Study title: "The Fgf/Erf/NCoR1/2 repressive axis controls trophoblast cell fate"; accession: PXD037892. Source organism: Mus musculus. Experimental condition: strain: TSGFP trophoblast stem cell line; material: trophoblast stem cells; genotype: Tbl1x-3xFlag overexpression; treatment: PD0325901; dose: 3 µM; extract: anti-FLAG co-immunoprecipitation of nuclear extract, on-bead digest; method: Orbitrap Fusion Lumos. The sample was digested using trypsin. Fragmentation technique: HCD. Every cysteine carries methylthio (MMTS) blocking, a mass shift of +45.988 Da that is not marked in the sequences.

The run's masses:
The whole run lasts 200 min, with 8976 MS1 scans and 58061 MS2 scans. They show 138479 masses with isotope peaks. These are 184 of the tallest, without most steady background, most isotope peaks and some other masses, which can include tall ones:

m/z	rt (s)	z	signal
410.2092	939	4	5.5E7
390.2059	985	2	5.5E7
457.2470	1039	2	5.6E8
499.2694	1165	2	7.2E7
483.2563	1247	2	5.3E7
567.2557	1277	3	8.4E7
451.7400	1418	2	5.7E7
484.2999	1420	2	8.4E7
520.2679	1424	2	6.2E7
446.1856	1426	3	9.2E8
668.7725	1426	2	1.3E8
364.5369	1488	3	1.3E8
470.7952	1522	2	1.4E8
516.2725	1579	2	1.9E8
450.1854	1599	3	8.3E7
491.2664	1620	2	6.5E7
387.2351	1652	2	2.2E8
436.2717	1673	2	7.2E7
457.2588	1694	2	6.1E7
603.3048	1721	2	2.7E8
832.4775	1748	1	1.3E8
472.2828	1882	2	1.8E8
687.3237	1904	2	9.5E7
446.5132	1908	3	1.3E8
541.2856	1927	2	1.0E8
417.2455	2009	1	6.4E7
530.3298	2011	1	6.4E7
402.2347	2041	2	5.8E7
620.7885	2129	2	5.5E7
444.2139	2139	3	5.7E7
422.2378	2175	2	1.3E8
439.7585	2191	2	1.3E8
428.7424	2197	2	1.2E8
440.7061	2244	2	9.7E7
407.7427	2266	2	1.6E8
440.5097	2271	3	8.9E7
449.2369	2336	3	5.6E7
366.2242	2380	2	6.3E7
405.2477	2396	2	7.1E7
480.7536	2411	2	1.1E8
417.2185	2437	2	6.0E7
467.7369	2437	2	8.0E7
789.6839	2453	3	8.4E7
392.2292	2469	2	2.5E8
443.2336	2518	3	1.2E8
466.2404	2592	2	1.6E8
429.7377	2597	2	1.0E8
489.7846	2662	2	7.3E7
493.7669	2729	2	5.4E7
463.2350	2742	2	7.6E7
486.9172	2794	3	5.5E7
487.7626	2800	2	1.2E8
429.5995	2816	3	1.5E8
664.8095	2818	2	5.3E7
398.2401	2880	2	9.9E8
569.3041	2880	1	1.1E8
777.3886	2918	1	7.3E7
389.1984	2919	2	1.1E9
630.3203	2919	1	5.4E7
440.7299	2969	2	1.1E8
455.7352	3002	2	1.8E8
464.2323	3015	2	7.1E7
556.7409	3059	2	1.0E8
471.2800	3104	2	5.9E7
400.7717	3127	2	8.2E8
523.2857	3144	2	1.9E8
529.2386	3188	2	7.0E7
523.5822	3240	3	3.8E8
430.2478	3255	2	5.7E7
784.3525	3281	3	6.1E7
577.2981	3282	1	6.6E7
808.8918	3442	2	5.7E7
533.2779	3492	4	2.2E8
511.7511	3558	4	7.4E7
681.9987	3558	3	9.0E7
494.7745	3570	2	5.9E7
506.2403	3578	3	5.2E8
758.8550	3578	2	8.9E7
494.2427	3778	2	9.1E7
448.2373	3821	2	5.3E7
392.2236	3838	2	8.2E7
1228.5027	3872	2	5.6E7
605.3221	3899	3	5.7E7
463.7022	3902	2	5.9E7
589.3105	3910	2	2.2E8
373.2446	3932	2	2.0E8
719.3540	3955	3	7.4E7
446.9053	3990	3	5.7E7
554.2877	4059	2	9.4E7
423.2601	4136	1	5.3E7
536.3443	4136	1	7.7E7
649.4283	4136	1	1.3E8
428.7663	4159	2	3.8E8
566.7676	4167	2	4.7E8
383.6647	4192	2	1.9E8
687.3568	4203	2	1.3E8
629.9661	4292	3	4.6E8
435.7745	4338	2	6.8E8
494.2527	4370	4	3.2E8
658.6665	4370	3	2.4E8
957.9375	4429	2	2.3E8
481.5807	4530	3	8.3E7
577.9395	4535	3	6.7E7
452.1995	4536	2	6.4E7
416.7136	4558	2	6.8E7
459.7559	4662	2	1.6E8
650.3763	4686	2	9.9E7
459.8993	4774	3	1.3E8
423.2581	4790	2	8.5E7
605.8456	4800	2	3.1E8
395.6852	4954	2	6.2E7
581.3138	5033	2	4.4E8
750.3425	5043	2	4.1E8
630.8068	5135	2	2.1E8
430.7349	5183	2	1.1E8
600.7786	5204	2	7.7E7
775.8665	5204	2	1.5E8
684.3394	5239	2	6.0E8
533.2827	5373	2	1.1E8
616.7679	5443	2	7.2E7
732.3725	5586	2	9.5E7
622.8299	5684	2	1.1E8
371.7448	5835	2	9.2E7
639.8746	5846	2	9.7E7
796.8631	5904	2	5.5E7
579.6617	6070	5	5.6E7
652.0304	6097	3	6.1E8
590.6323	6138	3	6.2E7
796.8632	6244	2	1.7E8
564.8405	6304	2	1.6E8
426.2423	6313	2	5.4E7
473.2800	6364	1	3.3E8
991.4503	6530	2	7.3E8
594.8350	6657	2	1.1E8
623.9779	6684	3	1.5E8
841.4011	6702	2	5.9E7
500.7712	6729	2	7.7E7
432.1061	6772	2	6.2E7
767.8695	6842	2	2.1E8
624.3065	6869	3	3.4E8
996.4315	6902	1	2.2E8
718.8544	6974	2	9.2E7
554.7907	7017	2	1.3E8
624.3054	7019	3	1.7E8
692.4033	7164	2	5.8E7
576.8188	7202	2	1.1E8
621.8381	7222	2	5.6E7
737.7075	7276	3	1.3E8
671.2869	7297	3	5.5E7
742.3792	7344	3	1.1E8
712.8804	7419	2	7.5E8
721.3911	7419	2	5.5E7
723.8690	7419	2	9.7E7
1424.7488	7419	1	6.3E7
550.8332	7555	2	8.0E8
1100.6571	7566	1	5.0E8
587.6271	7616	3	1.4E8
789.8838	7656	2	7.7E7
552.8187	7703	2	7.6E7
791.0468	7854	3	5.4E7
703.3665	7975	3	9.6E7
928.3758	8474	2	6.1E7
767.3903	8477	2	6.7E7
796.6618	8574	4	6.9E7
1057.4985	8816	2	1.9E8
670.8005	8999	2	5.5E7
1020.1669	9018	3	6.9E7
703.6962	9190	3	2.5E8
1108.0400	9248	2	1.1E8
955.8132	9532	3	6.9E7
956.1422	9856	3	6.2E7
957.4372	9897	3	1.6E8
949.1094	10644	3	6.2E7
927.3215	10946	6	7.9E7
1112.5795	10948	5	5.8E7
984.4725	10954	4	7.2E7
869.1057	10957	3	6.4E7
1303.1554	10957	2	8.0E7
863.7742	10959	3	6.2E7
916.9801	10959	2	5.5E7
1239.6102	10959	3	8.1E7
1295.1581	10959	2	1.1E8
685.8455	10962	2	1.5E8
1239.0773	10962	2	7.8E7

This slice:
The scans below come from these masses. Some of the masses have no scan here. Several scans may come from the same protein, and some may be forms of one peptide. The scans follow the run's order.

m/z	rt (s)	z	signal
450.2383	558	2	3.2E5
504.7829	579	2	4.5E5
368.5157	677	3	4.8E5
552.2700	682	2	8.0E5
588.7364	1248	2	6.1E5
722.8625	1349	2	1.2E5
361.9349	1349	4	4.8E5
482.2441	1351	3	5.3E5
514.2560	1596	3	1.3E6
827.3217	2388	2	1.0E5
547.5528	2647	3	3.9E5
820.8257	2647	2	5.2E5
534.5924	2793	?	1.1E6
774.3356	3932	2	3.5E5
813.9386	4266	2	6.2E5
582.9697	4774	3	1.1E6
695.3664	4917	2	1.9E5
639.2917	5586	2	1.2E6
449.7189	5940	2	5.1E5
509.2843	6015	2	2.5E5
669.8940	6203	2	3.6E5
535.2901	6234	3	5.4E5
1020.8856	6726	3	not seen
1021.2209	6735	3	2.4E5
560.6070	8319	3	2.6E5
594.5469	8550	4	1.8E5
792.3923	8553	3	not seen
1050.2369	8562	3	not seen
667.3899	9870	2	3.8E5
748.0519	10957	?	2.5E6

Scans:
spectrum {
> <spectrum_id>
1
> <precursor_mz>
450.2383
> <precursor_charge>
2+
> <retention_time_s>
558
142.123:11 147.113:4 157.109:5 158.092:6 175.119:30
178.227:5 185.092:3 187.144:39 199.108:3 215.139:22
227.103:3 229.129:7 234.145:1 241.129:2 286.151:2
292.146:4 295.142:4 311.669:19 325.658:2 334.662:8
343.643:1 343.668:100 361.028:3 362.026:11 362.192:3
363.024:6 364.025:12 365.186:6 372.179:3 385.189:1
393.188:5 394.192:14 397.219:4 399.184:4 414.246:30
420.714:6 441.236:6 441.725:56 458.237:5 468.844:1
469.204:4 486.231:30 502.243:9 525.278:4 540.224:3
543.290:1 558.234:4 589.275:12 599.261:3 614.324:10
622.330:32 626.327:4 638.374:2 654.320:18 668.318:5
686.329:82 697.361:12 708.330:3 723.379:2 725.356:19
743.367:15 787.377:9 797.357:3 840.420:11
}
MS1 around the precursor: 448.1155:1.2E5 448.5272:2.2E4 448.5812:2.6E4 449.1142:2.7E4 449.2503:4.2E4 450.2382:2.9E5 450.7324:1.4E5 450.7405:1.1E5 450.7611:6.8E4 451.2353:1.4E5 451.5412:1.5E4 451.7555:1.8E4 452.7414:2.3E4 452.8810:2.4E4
What each peak is:
- 175.119: y1 +R
- 414.246: y4 +PAA
- 543.290: y5 +E
- 614.324: y6 +A
- 743.367: y7 +E
- 286.151: b2 +RE
- 486.231: b4 +AE
- 292.146: b5 2+ +P
- 654.320: b6 +A
- 725.356: b7 +A
- 157.109: y1-H2O
- 158.092: y1-NH3
- 229.129: y2-NH3
- 397.219: y4-NH3
- 525.278: y5-H2O
- 469.204: b4-NH3
- 708.330: b7-NH3
- 458.237: a4
- 626.327: a6
- 697.361: a7
- 441.236: precursor-H2O 2+
- 441.725: precursor-NH3 2+
ID: REAEPAAR, 0.99
From: Ubiquitin carboxyl-terminal hydrolase 39 (Usp39, Q3TIX9)
Probably co-isolated: ITPSHAM(+15.99)K, 2+, precursor 450.73. Ions: y1 147.113, b2 215.139, y3 365.186, y4 502.243, y5 589.275, y6 686.329, y7 787.377

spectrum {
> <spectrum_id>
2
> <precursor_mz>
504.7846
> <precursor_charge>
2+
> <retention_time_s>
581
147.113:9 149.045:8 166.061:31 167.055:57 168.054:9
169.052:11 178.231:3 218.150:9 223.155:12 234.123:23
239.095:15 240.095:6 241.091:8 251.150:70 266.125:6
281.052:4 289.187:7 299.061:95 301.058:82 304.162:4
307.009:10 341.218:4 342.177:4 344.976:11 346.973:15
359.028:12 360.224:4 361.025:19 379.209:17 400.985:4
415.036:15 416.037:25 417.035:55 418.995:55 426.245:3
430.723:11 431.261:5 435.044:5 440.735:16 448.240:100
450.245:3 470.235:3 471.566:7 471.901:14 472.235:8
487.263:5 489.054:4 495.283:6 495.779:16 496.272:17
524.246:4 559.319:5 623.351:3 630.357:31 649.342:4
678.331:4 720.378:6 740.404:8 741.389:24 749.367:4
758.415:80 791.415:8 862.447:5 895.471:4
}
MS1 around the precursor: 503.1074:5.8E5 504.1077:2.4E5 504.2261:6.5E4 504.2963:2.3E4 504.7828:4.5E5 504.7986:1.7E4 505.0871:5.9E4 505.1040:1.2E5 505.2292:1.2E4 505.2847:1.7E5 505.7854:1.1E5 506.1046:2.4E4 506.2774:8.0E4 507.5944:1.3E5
What each peak is:
- 147.113: y1 +K
- 218.150: y2 +A
- 289.187: y3 +A
- 360.224: y4 +A
- 431.261: y5 +A
- 559.319: y6 +Q
- 630.357: y7 +A
- 758.415: y8 +Q
- 895.471: y9 +H
- 448.240: y9 2+
- 251.150: b2 +IH
- 379.209: b3 +Q
- 450.245: b4 +A
- 649.342: b6 +QA
- 720.378: b7 +A
- 791.415: b8 +A
- 862.447: b9 +A
- 741.389: y8-NH3
- 223.155: a2
- 495.779: precursor-H2O 2+
- 496.272: precursor-NH3 2+
- 342.177: AQAA internal
ID: IHQAQAAAAK, 0.99
From: Nuclear factor related to kappa-B-binding protein (Nfrkb, Q6PIJ4)

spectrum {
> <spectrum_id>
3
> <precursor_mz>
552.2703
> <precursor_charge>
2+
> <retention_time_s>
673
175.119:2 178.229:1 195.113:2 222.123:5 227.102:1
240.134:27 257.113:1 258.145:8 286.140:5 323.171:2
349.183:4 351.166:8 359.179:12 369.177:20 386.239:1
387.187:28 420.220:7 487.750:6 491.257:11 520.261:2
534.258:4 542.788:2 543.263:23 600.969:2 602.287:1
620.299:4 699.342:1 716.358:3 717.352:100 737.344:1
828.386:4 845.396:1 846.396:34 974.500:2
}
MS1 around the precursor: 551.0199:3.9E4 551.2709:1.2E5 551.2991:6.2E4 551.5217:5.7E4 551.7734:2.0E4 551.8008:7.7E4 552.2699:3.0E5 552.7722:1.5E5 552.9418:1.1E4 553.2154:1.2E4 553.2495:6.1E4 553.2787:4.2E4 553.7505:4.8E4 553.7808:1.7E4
What each peak is:
- 175.119: y1 +R
- 349.183: y3 +SS
- 420.220: y4 +A
- 491.257: y5 +A
- 620.299: y6 +E
- 717.352: y7 +P
- 359.179: y7 2+
- 846.396: y8 +E
- 487.750: y9 2+ +K
- 258.145: b2 +EK
- 387.187: b3 +E
- 602.287: y6-H2O
- 699.342: y7-H2O
- 828.386: y8-H2O
- 240.134: b2-H2O
- 369.177: b3-H2O
- 737.344: b7-H2O
- 543.263: precursor-H2O 2+
- 227.102: EP internal
ID: EKEPEAASSR, 0.99
From: Ubiquitin carboxyl-terminal hydrolase 39 (Usp39, Q3TIX9)

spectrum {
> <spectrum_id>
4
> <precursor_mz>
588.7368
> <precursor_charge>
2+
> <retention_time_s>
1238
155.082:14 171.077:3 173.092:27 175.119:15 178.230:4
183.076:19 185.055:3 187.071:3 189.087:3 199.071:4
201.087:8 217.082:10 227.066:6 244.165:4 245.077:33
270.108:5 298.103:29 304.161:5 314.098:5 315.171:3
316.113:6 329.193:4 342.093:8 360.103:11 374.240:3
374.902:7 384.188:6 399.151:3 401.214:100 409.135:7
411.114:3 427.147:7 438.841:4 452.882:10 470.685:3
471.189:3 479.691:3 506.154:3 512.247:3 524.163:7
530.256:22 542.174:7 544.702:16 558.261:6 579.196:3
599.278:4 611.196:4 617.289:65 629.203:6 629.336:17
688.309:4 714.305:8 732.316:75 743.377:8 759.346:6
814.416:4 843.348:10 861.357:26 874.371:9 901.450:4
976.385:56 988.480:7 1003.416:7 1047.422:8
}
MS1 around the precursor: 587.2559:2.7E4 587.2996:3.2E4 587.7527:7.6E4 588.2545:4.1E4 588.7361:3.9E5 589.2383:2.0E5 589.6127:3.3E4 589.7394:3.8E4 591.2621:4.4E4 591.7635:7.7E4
What each peak is:
- 175.119: y1 +R
- 304.161: y2 +E
- 401.214: y3 +P
- 530.256: y4 +E
- 617.289: y5 +S
- 732.316: y6 +D
- 861.357: y7 +E
- 976.385: y8 +D
- 1047.422: y9 +A
- 201.087: b2 +EA
- 316.113: b3 +D
- 384.188: y3-NH3
- 512.247: y4-H2O
- 599.278: y5-H2O
- 714.305: y6-H2O
- 843.348: y7-H2O
- 479.691: y8-H2O 2+
- 183.076: b2-H2O
- 298.103: b3-H2O
- 427.147: b4-H2O
- 542.174: b5-H2O
- 629.203: b6-H2O
- 173.092: a2
- 187.071: AD internal
- 189.087: SE-CO internal
- 199.071: SE-H2O internal
- 217.082: SE internal
- 227.066: DE-H2O internal
- 245.077: DE internal
- 342.093: DED-H2O internal
- 360.103: DED internal
ID: EADEDSEPER, 0.99
From: Ubiquitin carboxyl-terminal hydrolase 39 (Usp39, Q3TIX9)

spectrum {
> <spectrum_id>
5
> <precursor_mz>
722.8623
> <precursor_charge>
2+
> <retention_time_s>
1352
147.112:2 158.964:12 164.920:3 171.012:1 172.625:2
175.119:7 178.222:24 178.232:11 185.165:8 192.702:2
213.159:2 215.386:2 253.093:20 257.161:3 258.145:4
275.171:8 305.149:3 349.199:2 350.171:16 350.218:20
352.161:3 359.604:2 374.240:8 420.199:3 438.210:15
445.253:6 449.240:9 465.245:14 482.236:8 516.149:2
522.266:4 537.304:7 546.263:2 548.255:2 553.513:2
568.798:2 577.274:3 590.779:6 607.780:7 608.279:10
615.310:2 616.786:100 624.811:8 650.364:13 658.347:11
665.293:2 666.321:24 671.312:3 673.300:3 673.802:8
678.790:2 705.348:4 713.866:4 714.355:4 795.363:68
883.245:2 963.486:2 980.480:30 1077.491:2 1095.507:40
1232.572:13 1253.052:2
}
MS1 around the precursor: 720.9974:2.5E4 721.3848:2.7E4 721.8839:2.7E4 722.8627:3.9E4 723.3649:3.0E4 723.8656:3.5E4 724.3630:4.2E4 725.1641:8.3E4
What each peak is:
- 175.119: y1 +R
- 482.236: y4 +GSY
- 795.363: y7 +PSE
- 980.480: y9 +GK
- 1095.507: y10 +D
- 548.255: y10 2+
- 1232.572: y11 +H
- 616.786: y11 2+
- 666.321: y12 2+ +V
- 213.159: b2 +IV
- 350.218: b3 +H
- 465.245: b4 +D
- 522.266: b5 +G
- 650.364: b6 +K
- 963.486: b9 +PSE
- 1077.491: y10-H2O
- 607.780: y11-H2O 2+
- 608.279: y11-NH3 2+
- 185.165: a2
- 714.355: precursor-NH3 2+
- 253.093: HD internal
- 352.161: VHD internal
- 438.210: HDGK internal
ID: IVHDGKPSEGSYR, 0.99
From: Ubiquitin carboxyl-terminal hydrolase 39 (Usp39, Q3TIX9)

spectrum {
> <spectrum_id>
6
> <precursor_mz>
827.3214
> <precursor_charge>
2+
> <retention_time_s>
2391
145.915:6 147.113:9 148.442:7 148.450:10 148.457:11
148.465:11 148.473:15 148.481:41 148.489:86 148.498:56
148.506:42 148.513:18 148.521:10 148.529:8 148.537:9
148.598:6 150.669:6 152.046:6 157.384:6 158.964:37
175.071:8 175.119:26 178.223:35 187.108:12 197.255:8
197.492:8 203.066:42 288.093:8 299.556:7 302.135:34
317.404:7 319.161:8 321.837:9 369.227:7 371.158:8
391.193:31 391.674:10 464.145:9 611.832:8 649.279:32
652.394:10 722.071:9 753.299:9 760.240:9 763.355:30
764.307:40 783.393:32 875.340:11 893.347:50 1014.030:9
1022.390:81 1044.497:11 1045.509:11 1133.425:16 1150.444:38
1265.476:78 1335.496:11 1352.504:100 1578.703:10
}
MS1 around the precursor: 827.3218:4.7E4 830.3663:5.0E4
What each peak is:
- 175.119: y1 +R
- 391.193: y3 +SE
- 649.279: y5 +EE
- 764.307: y6 +D
- 893.347: y7 +E
- 1022.390: y8 +E
- 1150.444: y9 +Q
- 1265.476: y10 +D
- 1352.504: y11 +S
- 203.066: b2 +SD
- 302.135: b3 +V
- 875.340: y7-H2O
- 1133.425: y9-NH3
- 371.158: b4-H2O
- 175.071: a2
- 187.108: VS internal
ID: SDVSDQEEDEESER, 0.99
From: Pericentriolar material 1 protein (Pcm1, Q9R0L6)

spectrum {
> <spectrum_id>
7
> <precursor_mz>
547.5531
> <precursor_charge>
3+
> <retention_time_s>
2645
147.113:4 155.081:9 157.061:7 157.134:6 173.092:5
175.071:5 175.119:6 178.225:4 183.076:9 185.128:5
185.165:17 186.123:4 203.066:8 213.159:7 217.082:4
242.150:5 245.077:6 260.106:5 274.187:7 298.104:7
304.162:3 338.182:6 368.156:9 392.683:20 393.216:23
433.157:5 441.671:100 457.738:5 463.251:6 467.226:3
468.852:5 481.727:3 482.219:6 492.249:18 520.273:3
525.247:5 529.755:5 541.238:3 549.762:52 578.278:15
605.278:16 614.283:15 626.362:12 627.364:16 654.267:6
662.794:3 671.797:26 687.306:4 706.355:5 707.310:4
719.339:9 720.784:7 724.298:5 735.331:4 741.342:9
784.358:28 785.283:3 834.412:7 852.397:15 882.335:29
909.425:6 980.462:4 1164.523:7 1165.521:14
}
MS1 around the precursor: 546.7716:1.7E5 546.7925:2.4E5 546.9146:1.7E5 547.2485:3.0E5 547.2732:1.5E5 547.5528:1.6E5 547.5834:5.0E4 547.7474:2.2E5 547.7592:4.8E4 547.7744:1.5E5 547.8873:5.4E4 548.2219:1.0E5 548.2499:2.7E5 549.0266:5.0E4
What each peak is:
- 175.119: y1 +R
- 274.187: y2 +V
- 393.216: y6 2+
- 457.738: y7 2+ +E
- 541.238: y8 2+ +S(+79.97)
- 720.784: y11 2+ +DED
- 492.249: y8-H3PO4 2+
- 549.762: y9-H3PO4 2+
- 614.283: y10-H3PO4 2+
- 654.267: y10-H2O 2+
- 671.797: y11-H3PO4 2+
- 707.310: y12-H3PO4 2+
- 183.076: b2-H2O
- 298.104: b3-H2O
- 173.092: a2
ID: EADEDS(+79.97)EPEREVR, 0.99
From: Ubiquitin carboxyl-terminal hydrolase 39 (Usp39, Q3TIX9)

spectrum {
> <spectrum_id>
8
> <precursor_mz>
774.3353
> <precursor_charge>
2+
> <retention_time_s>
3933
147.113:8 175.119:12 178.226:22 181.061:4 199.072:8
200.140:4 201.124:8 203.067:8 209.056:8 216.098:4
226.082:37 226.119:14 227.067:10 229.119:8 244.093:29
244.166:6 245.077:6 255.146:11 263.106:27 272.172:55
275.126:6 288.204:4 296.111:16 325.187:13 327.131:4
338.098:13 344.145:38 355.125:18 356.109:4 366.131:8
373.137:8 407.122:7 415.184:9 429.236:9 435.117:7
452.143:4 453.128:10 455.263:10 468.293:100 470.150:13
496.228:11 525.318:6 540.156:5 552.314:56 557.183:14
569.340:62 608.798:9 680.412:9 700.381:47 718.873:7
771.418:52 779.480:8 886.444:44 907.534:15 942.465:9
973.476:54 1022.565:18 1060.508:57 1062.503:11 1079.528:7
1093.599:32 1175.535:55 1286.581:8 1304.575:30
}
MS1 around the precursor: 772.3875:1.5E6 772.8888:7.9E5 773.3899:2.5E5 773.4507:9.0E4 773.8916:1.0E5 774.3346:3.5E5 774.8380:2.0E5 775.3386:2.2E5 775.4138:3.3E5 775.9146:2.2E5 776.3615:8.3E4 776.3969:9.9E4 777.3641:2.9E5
What each peak is:
- 175.119: y1 +R
- 272.172: y2 +P
- 468.293: y4 +PV
- 569.340: y5 +T
- 700.381: y6 +M
- 771.418: y7 +A
- 886.444: y8 +D
- 973.476: y9 +S
- 1060.508: y10 +S
- 1175.535: y11 +D
- 1304.575: y12 +E
- 244.093: b2 +EN
- 373.137: b3 +E
- 255.146: y2-NH3
- 552.314: y5-NH3
- 226.082: b2-H2O
- 227.067: b2-NH3
- 355.125: b3-H2O
- 356.109: b3-NH3
- 470.150: b4-H2O
- 557.183: b5-H2O
- 216.098: a2
- 203.067: DS internal
- 245.077: ED internal
ID: ENEDSSDAMTPVPR, 0.99
From: Nuclear factor related to kappa-B-binding protein (Nfrkb, Q6PIJ4)

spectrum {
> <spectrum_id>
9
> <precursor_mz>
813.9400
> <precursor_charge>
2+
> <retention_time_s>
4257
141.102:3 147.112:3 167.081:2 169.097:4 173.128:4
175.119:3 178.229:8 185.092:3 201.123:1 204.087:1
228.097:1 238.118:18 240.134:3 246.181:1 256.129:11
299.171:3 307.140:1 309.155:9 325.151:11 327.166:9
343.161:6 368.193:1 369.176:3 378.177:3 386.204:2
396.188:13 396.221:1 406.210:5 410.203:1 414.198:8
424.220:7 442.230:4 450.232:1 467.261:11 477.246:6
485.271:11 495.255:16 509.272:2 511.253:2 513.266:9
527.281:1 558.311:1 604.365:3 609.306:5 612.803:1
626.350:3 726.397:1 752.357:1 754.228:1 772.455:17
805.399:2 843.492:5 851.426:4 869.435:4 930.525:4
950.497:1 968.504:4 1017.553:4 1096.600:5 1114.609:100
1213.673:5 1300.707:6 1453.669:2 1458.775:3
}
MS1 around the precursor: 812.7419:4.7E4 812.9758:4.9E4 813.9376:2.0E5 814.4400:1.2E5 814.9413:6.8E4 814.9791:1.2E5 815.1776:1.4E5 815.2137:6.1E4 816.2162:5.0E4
What each peak is:
- 147.112: y1 +K
- 246.181: y2 +V
- 604.365: y6
- 772.455: y8 +PA
- 843.492: y9 +A
- 930.525: y10 +S
- 1017.553: y11 +S
- 1114.609: y12 +P
- 1213.673: y13 +V
- 1300.707: y14 +S
- 1458.775: y16 +SA
- 169.097: b2 +AP
- 256.129: b3 +S
- 327.166: b4 +A
- 414.198: b5 +S
- 513.266: b6 +V
- 1096.600: y12-H2O
- 238.118: b3-H2O
- 309.155: b4-H2O
- 396.188: b5-H2O
- 495.255: b6-H2O
- 141.102: a2
- 299.171: a4
- 386.204: a5
- 485.271: a6
- 167.081: PS-H2O internal
- 173.128: TV-CO internal
- 185.092: PS internal
- 201.123: TV internal
- 240.134: APA internal
- 343.161: PSAS internal
- 442.230: PSASV internal
- 511.253: PSSAPA internal
- 527.281: PAGTTV internal
ID: APSASVPSSAPAGTTVVK, 0.99
From: Nuclear factor related to kappa-B-binding protein (Nfrkb, Q6PIJ4)

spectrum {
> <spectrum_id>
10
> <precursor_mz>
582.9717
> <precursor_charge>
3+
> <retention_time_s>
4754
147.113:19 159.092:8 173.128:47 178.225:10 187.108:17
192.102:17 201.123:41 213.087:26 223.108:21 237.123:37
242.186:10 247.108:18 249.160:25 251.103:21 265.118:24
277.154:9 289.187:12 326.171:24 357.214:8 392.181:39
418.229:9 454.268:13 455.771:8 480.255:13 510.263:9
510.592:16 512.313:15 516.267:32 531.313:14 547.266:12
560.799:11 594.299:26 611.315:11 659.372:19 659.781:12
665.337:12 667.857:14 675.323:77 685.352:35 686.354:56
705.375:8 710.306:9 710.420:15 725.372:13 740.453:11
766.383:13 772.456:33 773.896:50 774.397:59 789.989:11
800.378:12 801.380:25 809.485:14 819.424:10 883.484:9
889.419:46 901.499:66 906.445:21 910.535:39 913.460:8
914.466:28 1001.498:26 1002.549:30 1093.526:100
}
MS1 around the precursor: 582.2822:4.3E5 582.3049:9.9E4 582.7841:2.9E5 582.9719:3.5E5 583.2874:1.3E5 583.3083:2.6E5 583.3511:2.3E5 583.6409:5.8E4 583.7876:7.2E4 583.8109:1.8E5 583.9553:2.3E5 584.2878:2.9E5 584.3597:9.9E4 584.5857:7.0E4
What each peak is:
- 480.255: y4
- 594.299: y5 +N
- 665.337: y6 +A
- 766.383: y7 +T
- 1093.526: y10 +PTE
- 547.266: y10 2+
- 611.315: y11 2+ +K
- 667.857: y12 2+ +L
- 725.372: y13 2+ +D
- 773.896: y14 2+ +P
- 516.267: y14 3+
- 201.123: b2 +VT
- 418.229: b8-NH3 2+
- 173.128: a2
- 326.171: PDL internal
- 357.214: DLK internal
- 454.268: PDLK internal
- 774.397: y14 2+ iso1
ID: VTPDLKPTETANSAFR, 0.99
From: Nuclear factor related to kappa-B-binding protein (Nfrkb, Q6PIJ4)
Probably co-isolated: YTELQLEAAK, 2+, precursor 583.31. Ions: y1 147.113, b2 265.118, y3 289.187, y5 531.313, y6 659.372, y7 772.456, y8 901.499, y9 1002.549

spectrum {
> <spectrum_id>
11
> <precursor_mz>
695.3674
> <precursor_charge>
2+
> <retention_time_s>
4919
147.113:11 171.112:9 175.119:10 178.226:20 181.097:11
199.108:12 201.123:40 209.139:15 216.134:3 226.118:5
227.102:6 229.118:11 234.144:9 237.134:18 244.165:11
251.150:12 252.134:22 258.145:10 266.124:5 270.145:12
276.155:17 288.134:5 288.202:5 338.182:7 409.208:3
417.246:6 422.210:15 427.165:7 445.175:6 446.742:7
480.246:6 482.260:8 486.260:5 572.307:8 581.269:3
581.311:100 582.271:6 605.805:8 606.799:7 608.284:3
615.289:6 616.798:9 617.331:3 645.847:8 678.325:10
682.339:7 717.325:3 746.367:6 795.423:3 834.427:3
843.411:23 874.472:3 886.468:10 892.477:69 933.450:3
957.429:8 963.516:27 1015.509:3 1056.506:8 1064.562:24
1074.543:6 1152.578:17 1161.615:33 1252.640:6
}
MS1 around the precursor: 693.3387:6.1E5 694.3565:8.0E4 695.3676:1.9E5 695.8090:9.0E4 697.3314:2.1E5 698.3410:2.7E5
What each peak is:
- 147.113: y1 +K
- 276.155: y2 +E
- 682.339: y5 +YKD
- 795.423: y6 +L
- 892.477: y7 +P
- 446.742: y7 2+
- 963.516: y8 +A
- 482.260: y8 2+
- 1064.562: y9 +T
- 1161.615: y10 +P
- 581.311: y10 2+
- 229.118: b2 +DL
- 258.145: y2-H2O
- 874.472: y7-H2O
- 572.307: y10-H2O 2+
- 409.208: b4-H2O
- 480.246: b5-H2O
- 201.123: a2
- 171.112: PT-CO internal
- 181.097: PT-H2O internal
- 199.108: PT internal
- 252.134: PTA-H2O internal
- 270.145: PTA internal
- 617.331: PLYKD internal
- 746.367: PLYKDE internal
ID: DLPTAPLYKDEK, 0.99
From: Ubiquitin carboxyl-terminal hydrolase 39 (Usp39, Q3TIX9)

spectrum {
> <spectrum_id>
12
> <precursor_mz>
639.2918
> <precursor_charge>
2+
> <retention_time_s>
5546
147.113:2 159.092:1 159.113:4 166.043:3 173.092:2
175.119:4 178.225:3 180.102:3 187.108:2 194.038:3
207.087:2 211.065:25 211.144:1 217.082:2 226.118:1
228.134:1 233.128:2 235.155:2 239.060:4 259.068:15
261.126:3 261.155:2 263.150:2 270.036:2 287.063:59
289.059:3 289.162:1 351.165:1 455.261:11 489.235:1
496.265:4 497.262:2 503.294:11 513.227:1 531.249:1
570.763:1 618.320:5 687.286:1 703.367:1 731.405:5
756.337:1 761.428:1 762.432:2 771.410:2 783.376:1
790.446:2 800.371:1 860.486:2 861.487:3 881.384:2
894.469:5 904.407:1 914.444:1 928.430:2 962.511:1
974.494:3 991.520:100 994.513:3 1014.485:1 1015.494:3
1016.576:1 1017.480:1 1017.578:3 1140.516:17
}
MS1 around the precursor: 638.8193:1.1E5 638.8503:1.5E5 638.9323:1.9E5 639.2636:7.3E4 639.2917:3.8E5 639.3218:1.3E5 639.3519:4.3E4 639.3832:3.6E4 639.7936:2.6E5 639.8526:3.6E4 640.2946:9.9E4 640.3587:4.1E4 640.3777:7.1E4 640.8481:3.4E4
What each peak is:
- 175.119: y1 +R
- 289.162: y2 +N
- 503.294: y4 +TI
- 618.320: y5 +D
- 731.405: y6 +L
- 894.469: y7 +Y
- 991.520: y8 +P
- 496.265: y8 2+
- 1140.516: y9 +C
- 570.763: y9 2+
- 287.063: b2 +HC
- 974.494: y8-NH3
- 259.068: a2
- 217.082: DT internal
- 228.134: IN internal
- 233.128: PY-CO internal
- 261.126: PY internal
- 489.235: PYLD internal
- 703.367: PYLDTI internal
ID: HCPYLDTINR, 0.99
From: Ubiquitin carboxyl-terminal hydrolase 39 (Usp39, Q3TIX9)

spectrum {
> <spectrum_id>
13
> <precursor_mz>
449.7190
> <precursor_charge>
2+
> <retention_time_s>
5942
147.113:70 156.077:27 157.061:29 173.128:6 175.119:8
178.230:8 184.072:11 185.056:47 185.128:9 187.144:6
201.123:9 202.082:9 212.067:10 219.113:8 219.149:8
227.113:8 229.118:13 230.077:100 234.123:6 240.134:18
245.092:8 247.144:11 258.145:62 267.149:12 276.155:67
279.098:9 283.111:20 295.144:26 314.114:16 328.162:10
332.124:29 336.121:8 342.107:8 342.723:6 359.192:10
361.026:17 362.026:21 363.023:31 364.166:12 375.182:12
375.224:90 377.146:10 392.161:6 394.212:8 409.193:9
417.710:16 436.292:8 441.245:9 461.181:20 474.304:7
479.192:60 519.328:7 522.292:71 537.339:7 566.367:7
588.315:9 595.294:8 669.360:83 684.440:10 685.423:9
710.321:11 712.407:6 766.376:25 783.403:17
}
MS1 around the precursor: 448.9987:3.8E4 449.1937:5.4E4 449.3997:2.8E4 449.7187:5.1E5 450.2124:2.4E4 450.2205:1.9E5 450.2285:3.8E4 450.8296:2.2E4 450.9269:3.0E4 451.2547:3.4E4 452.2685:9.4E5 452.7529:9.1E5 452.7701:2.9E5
What each peak is:
- 147.113: y1 +K
- 276.155: y2 +E
- 375.224: y3 +V
- 522.292: y4 +F
- 669.360: y5 +F
- 783.403: y6 +N
- 230.077: b2 +N(+0.98)N
- 377.146: b3 +F
- 258.145: y2-H2O
- 766.376: y6-NH3
- 212.067: b2-H2O
- 202.082: a2
- 201.123: VE-CO internal
- 219.149: FV-CO internal
- 229.118: VE internal
- 247.144: FV internal
- 267.149: FF-CO internal
- 295.144: FF internal
- 394.212: FFV internal
ID: N(+0.98)NFFVEK, 0.95
From: Ubiquitin carboxyl-terminal hydrolase 39 (Usp39, Q3TIX9)

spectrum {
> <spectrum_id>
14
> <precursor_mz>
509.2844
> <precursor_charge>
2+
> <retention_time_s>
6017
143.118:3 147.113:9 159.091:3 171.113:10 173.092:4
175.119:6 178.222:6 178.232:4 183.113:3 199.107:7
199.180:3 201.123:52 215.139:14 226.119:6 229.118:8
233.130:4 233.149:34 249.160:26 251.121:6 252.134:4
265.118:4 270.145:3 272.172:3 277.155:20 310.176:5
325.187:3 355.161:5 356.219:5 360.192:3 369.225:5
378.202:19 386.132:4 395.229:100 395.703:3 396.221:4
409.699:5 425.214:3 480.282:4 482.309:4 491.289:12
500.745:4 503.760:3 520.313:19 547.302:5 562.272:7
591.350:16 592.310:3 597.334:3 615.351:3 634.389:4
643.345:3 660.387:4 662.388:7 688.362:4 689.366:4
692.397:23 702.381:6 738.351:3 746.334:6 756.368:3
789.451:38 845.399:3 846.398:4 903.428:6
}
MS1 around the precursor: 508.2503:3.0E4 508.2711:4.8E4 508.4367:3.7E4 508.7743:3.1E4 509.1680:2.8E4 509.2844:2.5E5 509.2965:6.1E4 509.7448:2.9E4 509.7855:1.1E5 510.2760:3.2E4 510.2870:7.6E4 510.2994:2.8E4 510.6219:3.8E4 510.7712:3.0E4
Against scan 11, this peptide measures about 372.17 Da lighter. Shared peaks include that scan's b2 and y1. Moved by the same mass: that scan's y5 to 310.176 (y2 here), y7 to 520.313 (y4 here), y8 to 591.350 (y5 here), y9 to 692.397 (y6 here), y10 to 789.451 (y7 here).
What each peak is:
- 147.113: y1 +K
- 310.176: y2 +Y
- 520.313: y4 +PL
- 591.350: y5 +A
- 692.397: y6 +T
- 789.451: y7 +P
- 395.229: y7 2+
- 229.118: b2 +DL
- 201.123: a2
- 171.113: PT-CO internal
- 173.092: TA internal
- 199.107: PT internal
- 249.160: LY-CO internal
- 252.134: PTA-H2O internal
- 270.145: PTA internal
- 277.155: LY internal
- 480.282: PTAPL internal
- 643.345: PTAPLY internal
ID: DLPTAPLYK, 0.99
From: Ubiquitin carboxyl-terminal hydrolase 39 (Usp39, Q3TIX9)

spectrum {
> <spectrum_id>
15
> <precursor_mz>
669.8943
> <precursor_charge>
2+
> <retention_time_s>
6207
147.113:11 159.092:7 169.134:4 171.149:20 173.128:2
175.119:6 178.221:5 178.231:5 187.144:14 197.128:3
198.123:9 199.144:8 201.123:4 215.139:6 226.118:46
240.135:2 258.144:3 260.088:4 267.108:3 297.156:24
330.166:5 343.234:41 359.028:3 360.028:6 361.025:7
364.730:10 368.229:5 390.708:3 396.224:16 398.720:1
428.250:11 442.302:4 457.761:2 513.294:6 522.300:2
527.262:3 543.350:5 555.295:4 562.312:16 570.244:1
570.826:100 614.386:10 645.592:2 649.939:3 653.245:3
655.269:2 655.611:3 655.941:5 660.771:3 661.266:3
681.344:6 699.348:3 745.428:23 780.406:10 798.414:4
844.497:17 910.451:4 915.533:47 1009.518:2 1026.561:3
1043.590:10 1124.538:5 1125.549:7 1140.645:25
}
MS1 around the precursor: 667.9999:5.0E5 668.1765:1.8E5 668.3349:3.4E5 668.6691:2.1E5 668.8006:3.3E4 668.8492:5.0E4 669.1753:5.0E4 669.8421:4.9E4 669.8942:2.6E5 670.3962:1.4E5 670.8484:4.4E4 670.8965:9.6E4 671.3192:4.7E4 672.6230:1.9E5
What each peak is:
- 147.113: y1 +K
- 343.234: y3 +PV
- 442.302: y4 +V
- 543.350: y5 +T
- 614.386: y6 +A
- 745.428: y7 +M
- 844.497: y8 +V
- 915.533: y9 +A
- 1043.590: y10 +Q
- 522.300: y10 2+
- 1140.645: y11 +P
- 570.826: y11 2+
- 199.144: b2 +VV
- 1026.561: y10-NH3
- 513.294: y10-H2O 2+
- 562.312: y11-NH3 2+
- 171.149: a2
- 169.134: VP-CO internal
- 173.128: TV-CO internal
- 197.128: VP internal
- 198.123: PQ-CO internal
- 201.123: TV internal
- 226.118: PQ internal
- 297.156: PQA internal
- 396.224: VPQA internal
- 527.262: PQAVM internal
ID: VVPQAVMATVPVK, 0.99
From: Nuclear factor related to kappa-B-binding protein (Nfrkb, Q6PIJ4)

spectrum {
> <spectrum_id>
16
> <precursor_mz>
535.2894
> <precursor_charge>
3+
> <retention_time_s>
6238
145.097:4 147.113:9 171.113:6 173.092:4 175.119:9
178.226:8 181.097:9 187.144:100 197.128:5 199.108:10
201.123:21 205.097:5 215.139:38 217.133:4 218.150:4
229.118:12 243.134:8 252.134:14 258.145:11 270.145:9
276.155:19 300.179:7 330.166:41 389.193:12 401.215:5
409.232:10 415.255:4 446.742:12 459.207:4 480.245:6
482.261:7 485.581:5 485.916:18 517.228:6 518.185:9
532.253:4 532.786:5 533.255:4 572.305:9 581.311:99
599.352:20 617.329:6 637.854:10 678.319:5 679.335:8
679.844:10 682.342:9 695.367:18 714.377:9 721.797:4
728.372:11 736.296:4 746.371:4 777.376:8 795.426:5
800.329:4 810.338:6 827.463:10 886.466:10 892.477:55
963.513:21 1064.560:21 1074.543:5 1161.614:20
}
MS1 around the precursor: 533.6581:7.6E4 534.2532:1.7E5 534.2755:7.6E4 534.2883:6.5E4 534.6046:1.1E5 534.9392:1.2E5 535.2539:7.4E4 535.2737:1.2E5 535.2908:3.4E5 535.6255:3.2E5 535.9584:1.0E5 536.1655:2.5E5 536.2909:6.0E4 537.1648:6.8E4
Relative to scan 11, this peptide measures about 214.13 Da heavier. The peaks in common include scan 11's y6, y7, y7 2+, y8, y8 2+, y9, y10 and y10 2+.
What each peak is:
- 147.113: y1 +K
- 276.155: y2 +E
- 682.342: y5 +YKD
- 795.426: y6 +L
- 892.477: y7 +P
- 446.742: y7 2+
- 963.513: y8 +A
- 482.261: y8 2+
- 1064.560: y9 +T
- 532.786: y9 2+
- 1161.614: y10 +P
- 581.311: y10 2+
- 637.854: y11 2+ +L
- 695.367: y12 2+ +D
- 215.139: b2 +TL
- 330.166: b3 +D
- 258.145: y2-H2O
- 572.305: y10-H2O 2+
- 197.128: b2-H2O
- 187.144: a2
- 145.097: TA-CO internal
- 171.113: PT-CO internal
- 173.092: TA internal
- 181.097: PT-H2O internal
- 199.108: PT internal
- 201.123: LD-CO internal
- 229.118: LD internal
- 252.134: PTA-H2O internal
- 270.145: PTA internal
- 617.329: PLYKD internal
- 746.371: PLYKDE internal
ID: TLDLPTAPLYKDEK, 0.99
From: Ubiquitin carboxyl-terminal hydrolase 39 (Usp39, Q3TIX9)

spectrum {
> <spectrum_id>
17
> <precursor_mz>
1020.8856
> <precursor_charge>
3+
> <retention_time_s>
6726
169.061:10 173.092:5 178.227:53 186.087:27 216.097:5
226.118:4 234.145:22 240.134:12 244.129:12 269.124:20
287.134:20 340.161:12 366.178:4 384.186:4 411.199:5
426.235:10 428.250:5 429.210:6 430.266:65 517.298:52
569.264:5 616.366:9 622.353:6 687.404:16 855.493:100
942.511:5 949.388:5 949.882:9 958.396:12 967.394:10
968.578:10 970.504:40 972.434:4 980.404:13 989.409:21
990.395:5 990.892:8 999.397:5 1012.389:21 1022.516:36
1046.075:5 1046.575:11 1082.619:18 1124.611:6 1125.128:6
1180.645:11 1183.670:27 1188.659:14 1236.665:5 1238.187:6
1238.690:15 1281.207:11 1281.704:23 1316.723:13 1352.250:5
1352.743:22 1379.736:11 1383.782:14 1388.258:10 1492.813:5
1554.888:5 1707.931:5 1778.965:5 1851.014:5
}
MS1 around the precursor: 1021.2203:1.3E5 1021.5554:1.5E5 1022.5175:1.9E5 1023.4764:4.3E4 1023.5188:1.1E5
What each peak is:
- 234.145: y2 +SK
- 430.266: y4 +PV
- 517.298: y5 +S
- 616.366: y6 +V
- 687.404: y7 +A
- 855.493: y9 +PA
- 428.250: y9 2+
- 968.578: y10 +L
- 1082.619: y11 +N
- 1183.670: y12 +T
- 1383.782: y14 +TV
- 1046.075: y22 2+
- 1281.207: y26 2+
- 1316.723: y27 2+ +A
- 1352.250: y28 2+ +A
- 186.087: b2 +GQ
- 287.134: b3 +T
- 429.210: b5 +AA
- 970.504: b10
- 169.061: b2-NH3
- 269.124: b3-H2O
- 340.161: b4-H2O
- 411.199: b5-H2O
- 569.264: b7-H2O
- 942.511: a10
- 173.092: TA internal
- 216.097: TN internal
- 226.118: TAA-H2O internal
- 240.134: PAA internal
- 244.129: TAA internal
- 384.186: PGQT internal
- 426.235: TNLP internal
- 1046.575: y22 2+ iso1
- 1281.704: y26 2+ iso1
ID: GQTAAASVQRPGPGQTGLTVTNLPAAVSPVSK, 0.99
From: Nuclear factor related to kappa-B-binding protein (Nfrkb, Q6PIJ4)

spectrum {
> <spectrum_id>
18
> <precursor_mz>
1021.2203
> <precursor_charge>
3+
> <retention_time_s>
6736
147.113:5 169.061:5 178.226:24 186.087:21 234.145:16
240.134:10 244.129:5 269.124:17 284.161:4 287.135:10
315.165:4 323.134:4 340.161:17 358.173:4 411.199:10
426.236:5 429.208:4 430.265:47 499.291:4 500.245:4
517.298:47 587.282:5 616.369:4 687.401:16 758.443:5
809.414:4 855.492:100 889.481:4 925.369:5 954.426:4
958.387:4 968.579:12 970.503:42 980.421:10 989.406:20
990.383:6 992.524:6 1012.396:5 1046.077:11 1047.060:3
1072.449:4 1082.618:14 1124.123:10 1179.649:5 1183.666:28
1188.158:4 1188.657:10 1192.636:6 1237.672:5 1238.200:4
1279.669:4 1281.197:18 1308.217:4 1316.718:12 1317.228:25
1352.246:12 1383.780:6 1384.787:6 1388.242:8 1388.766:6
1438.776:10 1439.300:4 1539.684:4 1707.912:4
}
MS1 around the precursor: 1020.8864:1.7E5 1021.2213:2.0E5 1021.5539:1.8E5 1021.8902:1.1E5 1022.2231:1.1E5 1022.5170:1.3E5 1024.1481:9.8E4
What each peak is:
- 147.113: y1 +K
- 234.145: y2 +S
- 430.265: y4 +PV
- 517.298: y5 +S
- 616.369: y6 +V
- 687.401: y7 +A
- 758.443: y8 +A
- 855.492: y9 +P
- 968.579: y10 +L
- 1082.618: y11 +N
- 1183.666: y12 +T
- 1383.780: y14 +TV
- 1046.077: y22 2+
- 1124.123: y23 2+ +R
- 1188.158: y24 2+ +Q
- 1237.672: y25 2+ +V
- 1281.197: y26 2+ +S
- 1316.718: y27 2+ +A
- 1352.246: y28 2+ +A
- 186.087: b2 +GQ
- 287.135: b3 +T
- 358.173: b4 +A
- 429.208: b5 +A
- 500.245: b6 +A
- 587.282: b7 +S
- 970.503: b10 +VQR
- 499.291: y5-H2O
- 1179.649: y24-NH3 2+
- 1308.217: y27-NH3 2+
- 169.061: b2-NH3
- 269.124: b3-H2O
- 340.161: b4-H2O
- 411.199: b5-H2O
- 240.134: PAA internal
- 244.129: TAA internal
- 284.161: VSP internal
- 315.165: SVQ internal
- 426.236: TNLP internal
- 1188.657: y24 2+ iso1
- 1317.228: y27 2+ iso1
- 1384.787: y14 iso1
ID: GQTAAASVQRPGPGQTGLTVTNLPAAVSPVSK isolated at M+1, 0.99
From: Nuclear factor related to kappa-B-binding protein (Nfrkb, Q6PIJ4)

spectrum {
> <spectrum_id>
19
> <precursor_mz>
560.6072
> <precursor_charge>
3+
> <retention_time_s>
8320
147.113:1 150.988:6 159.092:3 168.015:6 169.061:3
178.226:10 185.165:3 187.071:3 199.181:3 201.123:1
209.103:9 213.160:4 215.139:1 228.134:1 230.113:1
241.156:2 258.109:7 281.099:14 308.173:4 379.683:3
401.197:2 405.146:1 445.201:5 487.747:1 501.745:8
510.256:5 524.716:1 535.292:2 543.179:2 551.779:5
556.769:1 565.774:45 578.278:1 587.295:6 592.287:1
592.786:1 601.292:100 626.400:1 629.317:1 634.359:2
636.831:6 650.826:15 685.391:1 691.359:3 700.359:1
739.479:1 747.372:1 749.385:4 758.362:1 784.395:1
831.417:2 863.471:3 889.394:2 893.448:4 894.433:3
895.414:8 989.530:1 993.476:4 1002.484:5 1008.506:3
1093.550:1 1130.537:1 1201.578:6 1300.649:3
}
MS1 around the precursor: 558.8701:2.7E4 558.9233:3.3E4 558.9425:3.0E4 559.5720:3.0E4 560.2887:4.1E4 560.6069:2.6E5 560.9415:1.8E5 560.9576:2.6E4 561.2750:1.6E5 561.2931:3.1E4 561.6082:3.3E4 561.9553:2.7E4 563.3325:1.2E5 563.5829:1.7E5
What each peak is:
- 168.015: y1 +C
- 281.099: y2 +L
- 209.103: b2 +AH
- 308.173: b3 +V
- 629.317: b6 +SPH
- 758.362: b7 +E
- 379.683: b7 2+
- 889.394: b8 +M
- 445.201: b8 2+
- 1002.484: b9 +L
- 501.745: b9 2+
- 1130.537: b10 +Q
- 565.774: b10 2+
- 1201.578: b11 +A
- 601.292: b11 2+
- 1300.649: b12 +V
- 650.826: b12 2+
- 700.359: b13 2+ +V
- 556.769: b10-H2O 2+
- 592.287: b11-H2O 2+
- 592.786: b11-NH3 2+
- 691.359: b13-H2O 2+
- 185.165: VL-CO internal
- 213.160: VL internal
ID: AHVSPHEMLQAVVLC, 0.99
From: Ubiquitin carboxyl-terminal hydrolase 39 (Usp39, Q3TIX9)

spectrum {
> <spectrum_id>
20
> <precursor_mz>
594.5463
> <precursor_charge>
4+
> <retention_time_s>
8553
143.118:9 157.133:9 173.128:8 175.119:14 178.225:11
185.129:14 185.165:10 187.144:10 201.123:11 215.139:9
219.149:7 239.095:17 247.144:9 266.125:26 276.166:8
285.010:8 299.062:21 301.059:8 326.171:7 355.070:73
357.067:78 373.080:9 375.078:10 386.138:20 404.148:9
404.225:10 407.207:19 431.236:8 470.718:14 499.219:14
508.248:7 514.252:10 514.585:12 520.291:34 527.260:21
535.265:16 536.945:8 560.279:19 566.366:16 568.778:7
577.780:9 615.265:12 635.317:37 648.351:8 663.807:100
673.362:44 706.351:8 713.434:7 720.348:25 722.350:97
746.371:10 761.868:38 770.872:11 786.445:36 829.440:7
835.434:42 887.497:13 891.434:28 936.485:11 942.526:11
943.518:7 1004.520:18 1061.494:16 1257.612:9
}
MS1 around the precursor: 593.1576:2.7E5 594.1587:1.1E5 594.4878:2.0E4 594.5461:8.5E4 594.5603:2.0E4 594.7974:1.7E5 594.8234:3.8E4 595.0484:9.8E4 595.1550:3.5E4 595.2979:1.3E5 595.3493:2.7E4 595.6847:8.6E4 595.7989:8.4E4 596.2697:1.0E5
What each peak is:
- 175.119: y1 +R
- 276.166: y2 +T
- 407.207: y3 +M
- 520.291: y4 +I
- 635.317: y5 +D
- 722.350: y6 +S
- 835.434: y7 +L
- 936.485: y8 +T
- 560.279: y20 4+
- 266.125: b2 +HQ
- 615.265: b5 +PDH
- 470.718: b8 2+ +PDL
- 527.260: b9 2+ +L
- 577.780: b10 2+ +T
- 663.807: b12 2+ +GD
- 720.348: b13 2+ +L
- 770.872: b14 2+ +T
- 514.252: b14 3+
- 568.778: b10-H2O 2+
- 761.868: b14-H2O 2+
- 173.128: LS-CO internal
- 187.144: LT-CO internal
- 201.123: LS internal
- 215.139: LT internal
- 326.171: PDL internal
- 514.585: b14 3+ iso1
ID: HQPDHPDLLTGDLTLSDIMTR, 0.99
From: Nuclear factor related to kappa-B-binding protein (Nfrkb, Q6PIJ4)

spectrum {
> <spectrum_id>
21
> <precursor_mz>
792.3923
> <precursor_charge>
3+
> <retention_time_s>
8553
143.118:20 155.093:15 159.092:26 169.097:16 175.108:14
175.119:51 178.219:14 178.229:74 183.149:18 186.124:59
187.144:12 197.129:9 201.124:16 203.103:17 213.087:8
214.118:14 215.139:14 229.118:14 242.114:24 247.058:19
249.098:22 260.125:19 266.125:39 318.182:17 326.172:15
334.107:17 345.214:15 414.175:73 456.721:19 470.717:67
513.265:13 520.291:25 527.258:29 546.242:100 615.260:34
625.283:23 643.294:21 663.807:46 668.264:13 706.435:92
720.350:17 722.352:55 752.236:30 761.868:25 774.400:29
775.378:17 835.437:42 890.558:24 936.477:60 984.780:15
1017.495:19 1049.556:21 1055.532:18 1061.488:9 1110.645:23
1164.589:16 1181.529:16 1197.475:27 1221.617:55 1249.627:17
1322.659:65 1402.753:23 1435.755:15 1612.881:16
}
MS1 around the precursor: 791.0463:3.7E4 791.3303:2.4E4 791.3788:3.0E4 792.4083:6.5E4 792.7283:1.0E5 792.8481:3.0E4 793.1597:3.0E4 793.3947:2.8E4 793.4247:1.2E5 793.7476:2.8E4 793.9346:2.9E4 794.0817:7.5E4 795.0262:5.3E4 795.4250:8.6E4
Same neutral mass as scan 20, in a different charge state and at about the same time. Shared peaks include scan 20's b9 2+, b12 2+, b13 2+, y1, y4, y6, y7 and y8.
What each peak is:
- 175.119: y1 +R
- 520.291: y4 +IMT
- 722.352: y6 +SD
- 835.437: y7 +L
- 936.477: y8 +T
- 1049.556: y9 +L
- 1164.589: y10 +D
- 1221.617: y11 +G
- 1322.659: y12 +T
- 1435.755: y13 +L
- 1055.532: y19 2+
- 266.125: b2 +HQ
- 615.260: b5 +PDH
- 414.175: b7 2+ +PD
- 470.717: b8 2+ +L
- 527.258: b9 2+ +L
- 663.807: b12 2+ +TGD
- 720.350: b13 2+ +L
- 249.098: b2-NH3
- 761.868: b14-H2O 2+
- 187.144: LT-CO internal
- 197.129: LT-H2O internal
- 201.124: LS internal
- 213.087: PD internal
- 215.139: LT internal
- 229.118: DL internal
- 326.172: PDL internal
ID: HQPDHPDLLTGDLTLSDIMTR, 0.99
From: Nuclear factor related to kappa-B-binding protein (Nfrkb, Q6PIJ4)

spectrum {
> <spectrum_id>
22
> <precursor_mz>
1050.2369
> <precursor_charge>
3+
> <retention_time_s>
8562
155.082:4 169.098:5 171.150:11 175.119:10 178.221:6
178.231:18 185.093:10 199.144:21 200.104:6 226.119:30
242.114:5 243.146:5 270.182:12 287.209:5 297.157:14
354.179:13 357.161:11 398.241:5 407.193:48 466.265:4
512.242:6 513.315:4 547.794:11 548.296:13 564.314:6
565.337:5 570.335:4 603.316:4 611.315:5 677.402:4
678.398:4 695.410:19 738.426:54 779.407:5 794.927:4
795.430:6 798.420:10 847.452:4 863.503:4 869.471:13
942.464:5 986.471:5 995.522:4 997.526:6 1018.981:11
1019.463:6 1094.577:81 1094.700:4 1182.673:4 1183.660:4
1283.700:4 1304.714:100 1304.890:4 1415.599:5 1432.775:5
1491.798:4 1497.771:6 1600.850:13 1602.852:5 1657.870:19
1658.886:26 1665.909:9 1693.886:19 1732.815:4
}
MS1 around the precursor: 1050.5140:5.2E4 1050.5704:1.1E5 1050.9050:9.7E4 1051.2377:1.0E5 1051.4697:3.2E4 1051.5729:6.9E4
What each peak is:
- 175.119: y1 +R
- 513.315: y4 +PQI
- 570.335: y5 +G
- 738.426: y7 +PA
- 869.471: y8 +M
- 997.526: y9 +Q
- 1094.577: y10 +P
- 547.794: y10 2+
- 1304.714: y12 +PL
- 1432.775: y13 +Q
- 1600.850: y15 +PA
- 1657.870: y16 +G
- 199.144: b2 +VV
- 270.182: b3 +A
- 398.241: b4 +Q
- 695.410: b7 +PSL
- 863.503: b9 +PA
- 564.314: b6-H2O
- 677.402: b7-H2O
- 171.150: a2
- 155.082: GP internal
- 169.098: PA internal
- 185.093: PS internal
- 200.104: AQ internal
- 226.119: QP internal
- 297.157: AQP internal
- 354.179: GPAQ internal
- 357.161: PQM internal
- 466.265: PSLPA internal
- 565.337: PSLPAV internal
- 611.315: PAVSQQ internal
- 548.296: y10 2+ iso1
- 1658.886: y16 iso1
ID: VVAQPSLPAVSQQSVGPAQPLPQMPAGPQIR, 0.99
From: Nuclear factor related to kappa-B-binding protein (Nfrkb, Q6PIJ4)

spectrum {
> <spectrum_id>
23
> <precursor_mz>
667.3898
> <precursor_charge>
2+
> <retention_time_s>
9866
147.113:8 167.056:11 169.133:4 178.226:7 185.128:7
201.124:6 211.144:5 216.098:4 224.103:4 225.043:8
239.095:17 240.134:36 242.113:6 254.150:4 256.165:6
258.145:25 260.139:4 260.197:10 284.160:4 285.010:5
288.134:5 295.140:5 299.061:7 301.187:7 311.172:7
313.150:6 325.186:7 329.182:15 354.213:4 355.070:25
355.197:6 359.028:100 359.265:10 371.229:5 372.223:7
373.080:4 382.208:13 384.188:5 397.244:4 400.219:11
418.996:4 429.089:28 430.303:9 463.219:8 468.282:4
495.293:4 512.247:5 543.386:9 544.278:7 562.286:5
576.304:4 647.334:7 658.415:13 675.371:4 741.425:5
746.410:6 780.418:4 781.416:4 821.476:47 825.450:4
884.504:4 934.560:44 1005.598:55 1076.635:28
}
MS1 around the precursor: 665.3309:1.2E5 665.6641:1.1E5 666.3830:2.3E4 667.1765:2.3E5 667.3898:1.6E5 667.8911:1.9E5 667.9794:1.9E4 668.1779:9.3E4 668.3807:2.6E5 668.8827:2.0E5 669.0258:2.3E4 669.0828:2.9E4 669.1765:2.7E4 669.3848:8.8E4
What each peak is:
- 147.113: y1 +K
- 260.197: y2 +L
- 359.265: y3 +V
- 430.303: y4 +A
- 543.386: y5 +L
- 658.415: y6 +D
- 821.476: y7 +Y
- 934.560: y8 +L
- 1005.598: y9 +A
- 1076.635: y10 +A
- 258.145: b3 +GSL
- 329.182: b4 +A
- 400.219: b5 +A
- 240.134: b3-H2O
- 311.172: b4-H2O
- 382.208: b5-H2O
- 495.293: b6-H2O
- 301.187: a4
- 372.223: a5
- 185.128: LA internal
- 201.124: SL internal
- 256.165: LAA internal
- 463.219: ALYD internal
ID: GSLAALYDLAVLK, 0.99
From: Nuclear factor related to kappa-B-binding protein (Nfrkb, Q6PIJ4)

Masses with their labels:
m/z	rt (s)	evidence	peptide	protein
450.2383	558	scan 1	REAEPAAR	Usp39
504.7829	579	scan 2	IHQAQAAAAK	Nfrkb
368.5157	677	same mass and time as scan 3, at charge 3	EKEPEAASSR	Usp39
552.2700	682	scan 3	EKEPEAASSR	Usp39
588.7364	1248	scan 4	EADEDSEPER	Usp39
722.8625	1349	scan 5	IVHDGKPSEGSYR	Usp39
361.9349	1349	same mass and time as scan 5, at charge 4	IVHDGKPSEGSYR	Usp39
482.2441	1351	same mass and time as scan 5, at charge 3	IVHDGKPSEGSYR	Usp39
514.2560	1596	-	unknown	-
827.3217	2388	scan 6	SDVSDQEEDEESER	Pcm1
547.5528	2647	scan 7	EADEDS(+79.97)EPEREVR	Usp39
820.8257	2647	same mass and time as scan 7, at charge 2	EADEDS(+79.97)EPEREVR	Usp39
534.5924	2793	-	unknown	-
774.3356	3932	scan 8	ENEDSSDAMTPVPR	Nfrkb
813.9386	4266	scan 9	APSASVPSSAPAGTTVVK	Nfrkb
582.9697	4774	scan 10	VTPDLKPTETANSAFR	Nfrkb
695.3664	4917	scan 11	DLPTAPLYKDEK	Usp39
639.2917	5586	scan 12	HCPYLDTINR	Usp39
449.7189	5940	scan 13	N(+0.98)NFFVEK	Usp39
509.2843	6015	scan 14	DLPTAPLYK	Usp39
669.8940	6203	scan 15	VVPQAVMATVPVK	Nfrkb
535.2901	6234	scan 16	TLDLPTAPLYKDEK	Usp39
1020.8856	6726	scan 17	GQTAAASVQRPGPGQTGLTVTNLPAAVSPVSK	Nfrkb
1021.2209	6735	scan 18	GQTAAASVQRPGPGQTGLTVTNLPAAVSPVSK isolated at M+1	Nfrkb
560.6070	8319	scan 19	AHVSPHEMLQAVVLC	Usp39
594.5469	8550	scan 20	HQPDHPDLLTGDLTLSDIMTR	Nfrkb
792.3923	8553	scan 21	HQPDHPDLLTGDLTLSDIMTR	Nfrkb
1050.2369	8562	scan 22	VVAQPSLPAVSQQSVGPAQPLPQMPAGPQIR	Nfrkb
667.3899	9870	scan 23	GSLAALYDLAVLK	Nfrkb
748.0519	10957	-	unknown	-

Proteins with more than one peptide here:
- Scans 1, 3, 4, 5, 7, 11, 12, 13, 14, 16 and 19: 11 peptides of Ubiquitin carboxyl-terminal hydrolase 39 (Usp39, Q3TIX9). These scans cover residues 35-44, 52-59, 76-88, 103-112, 291-305, 391-404, 459-465 and 502-514 of its 564 residues.
- Scans 2, 8, 9, 10, 15, 17, 18, 20, 21, 22 and 23: 9 peptides of Nuclear factor related to kappa-B-binding protein (Nfrkb, Q6PIJ4). These scans cover residues 270-290, 297-309, 489-502, 661-670, 804-834, 844-888 and 1023-1056 of its 1296 residues.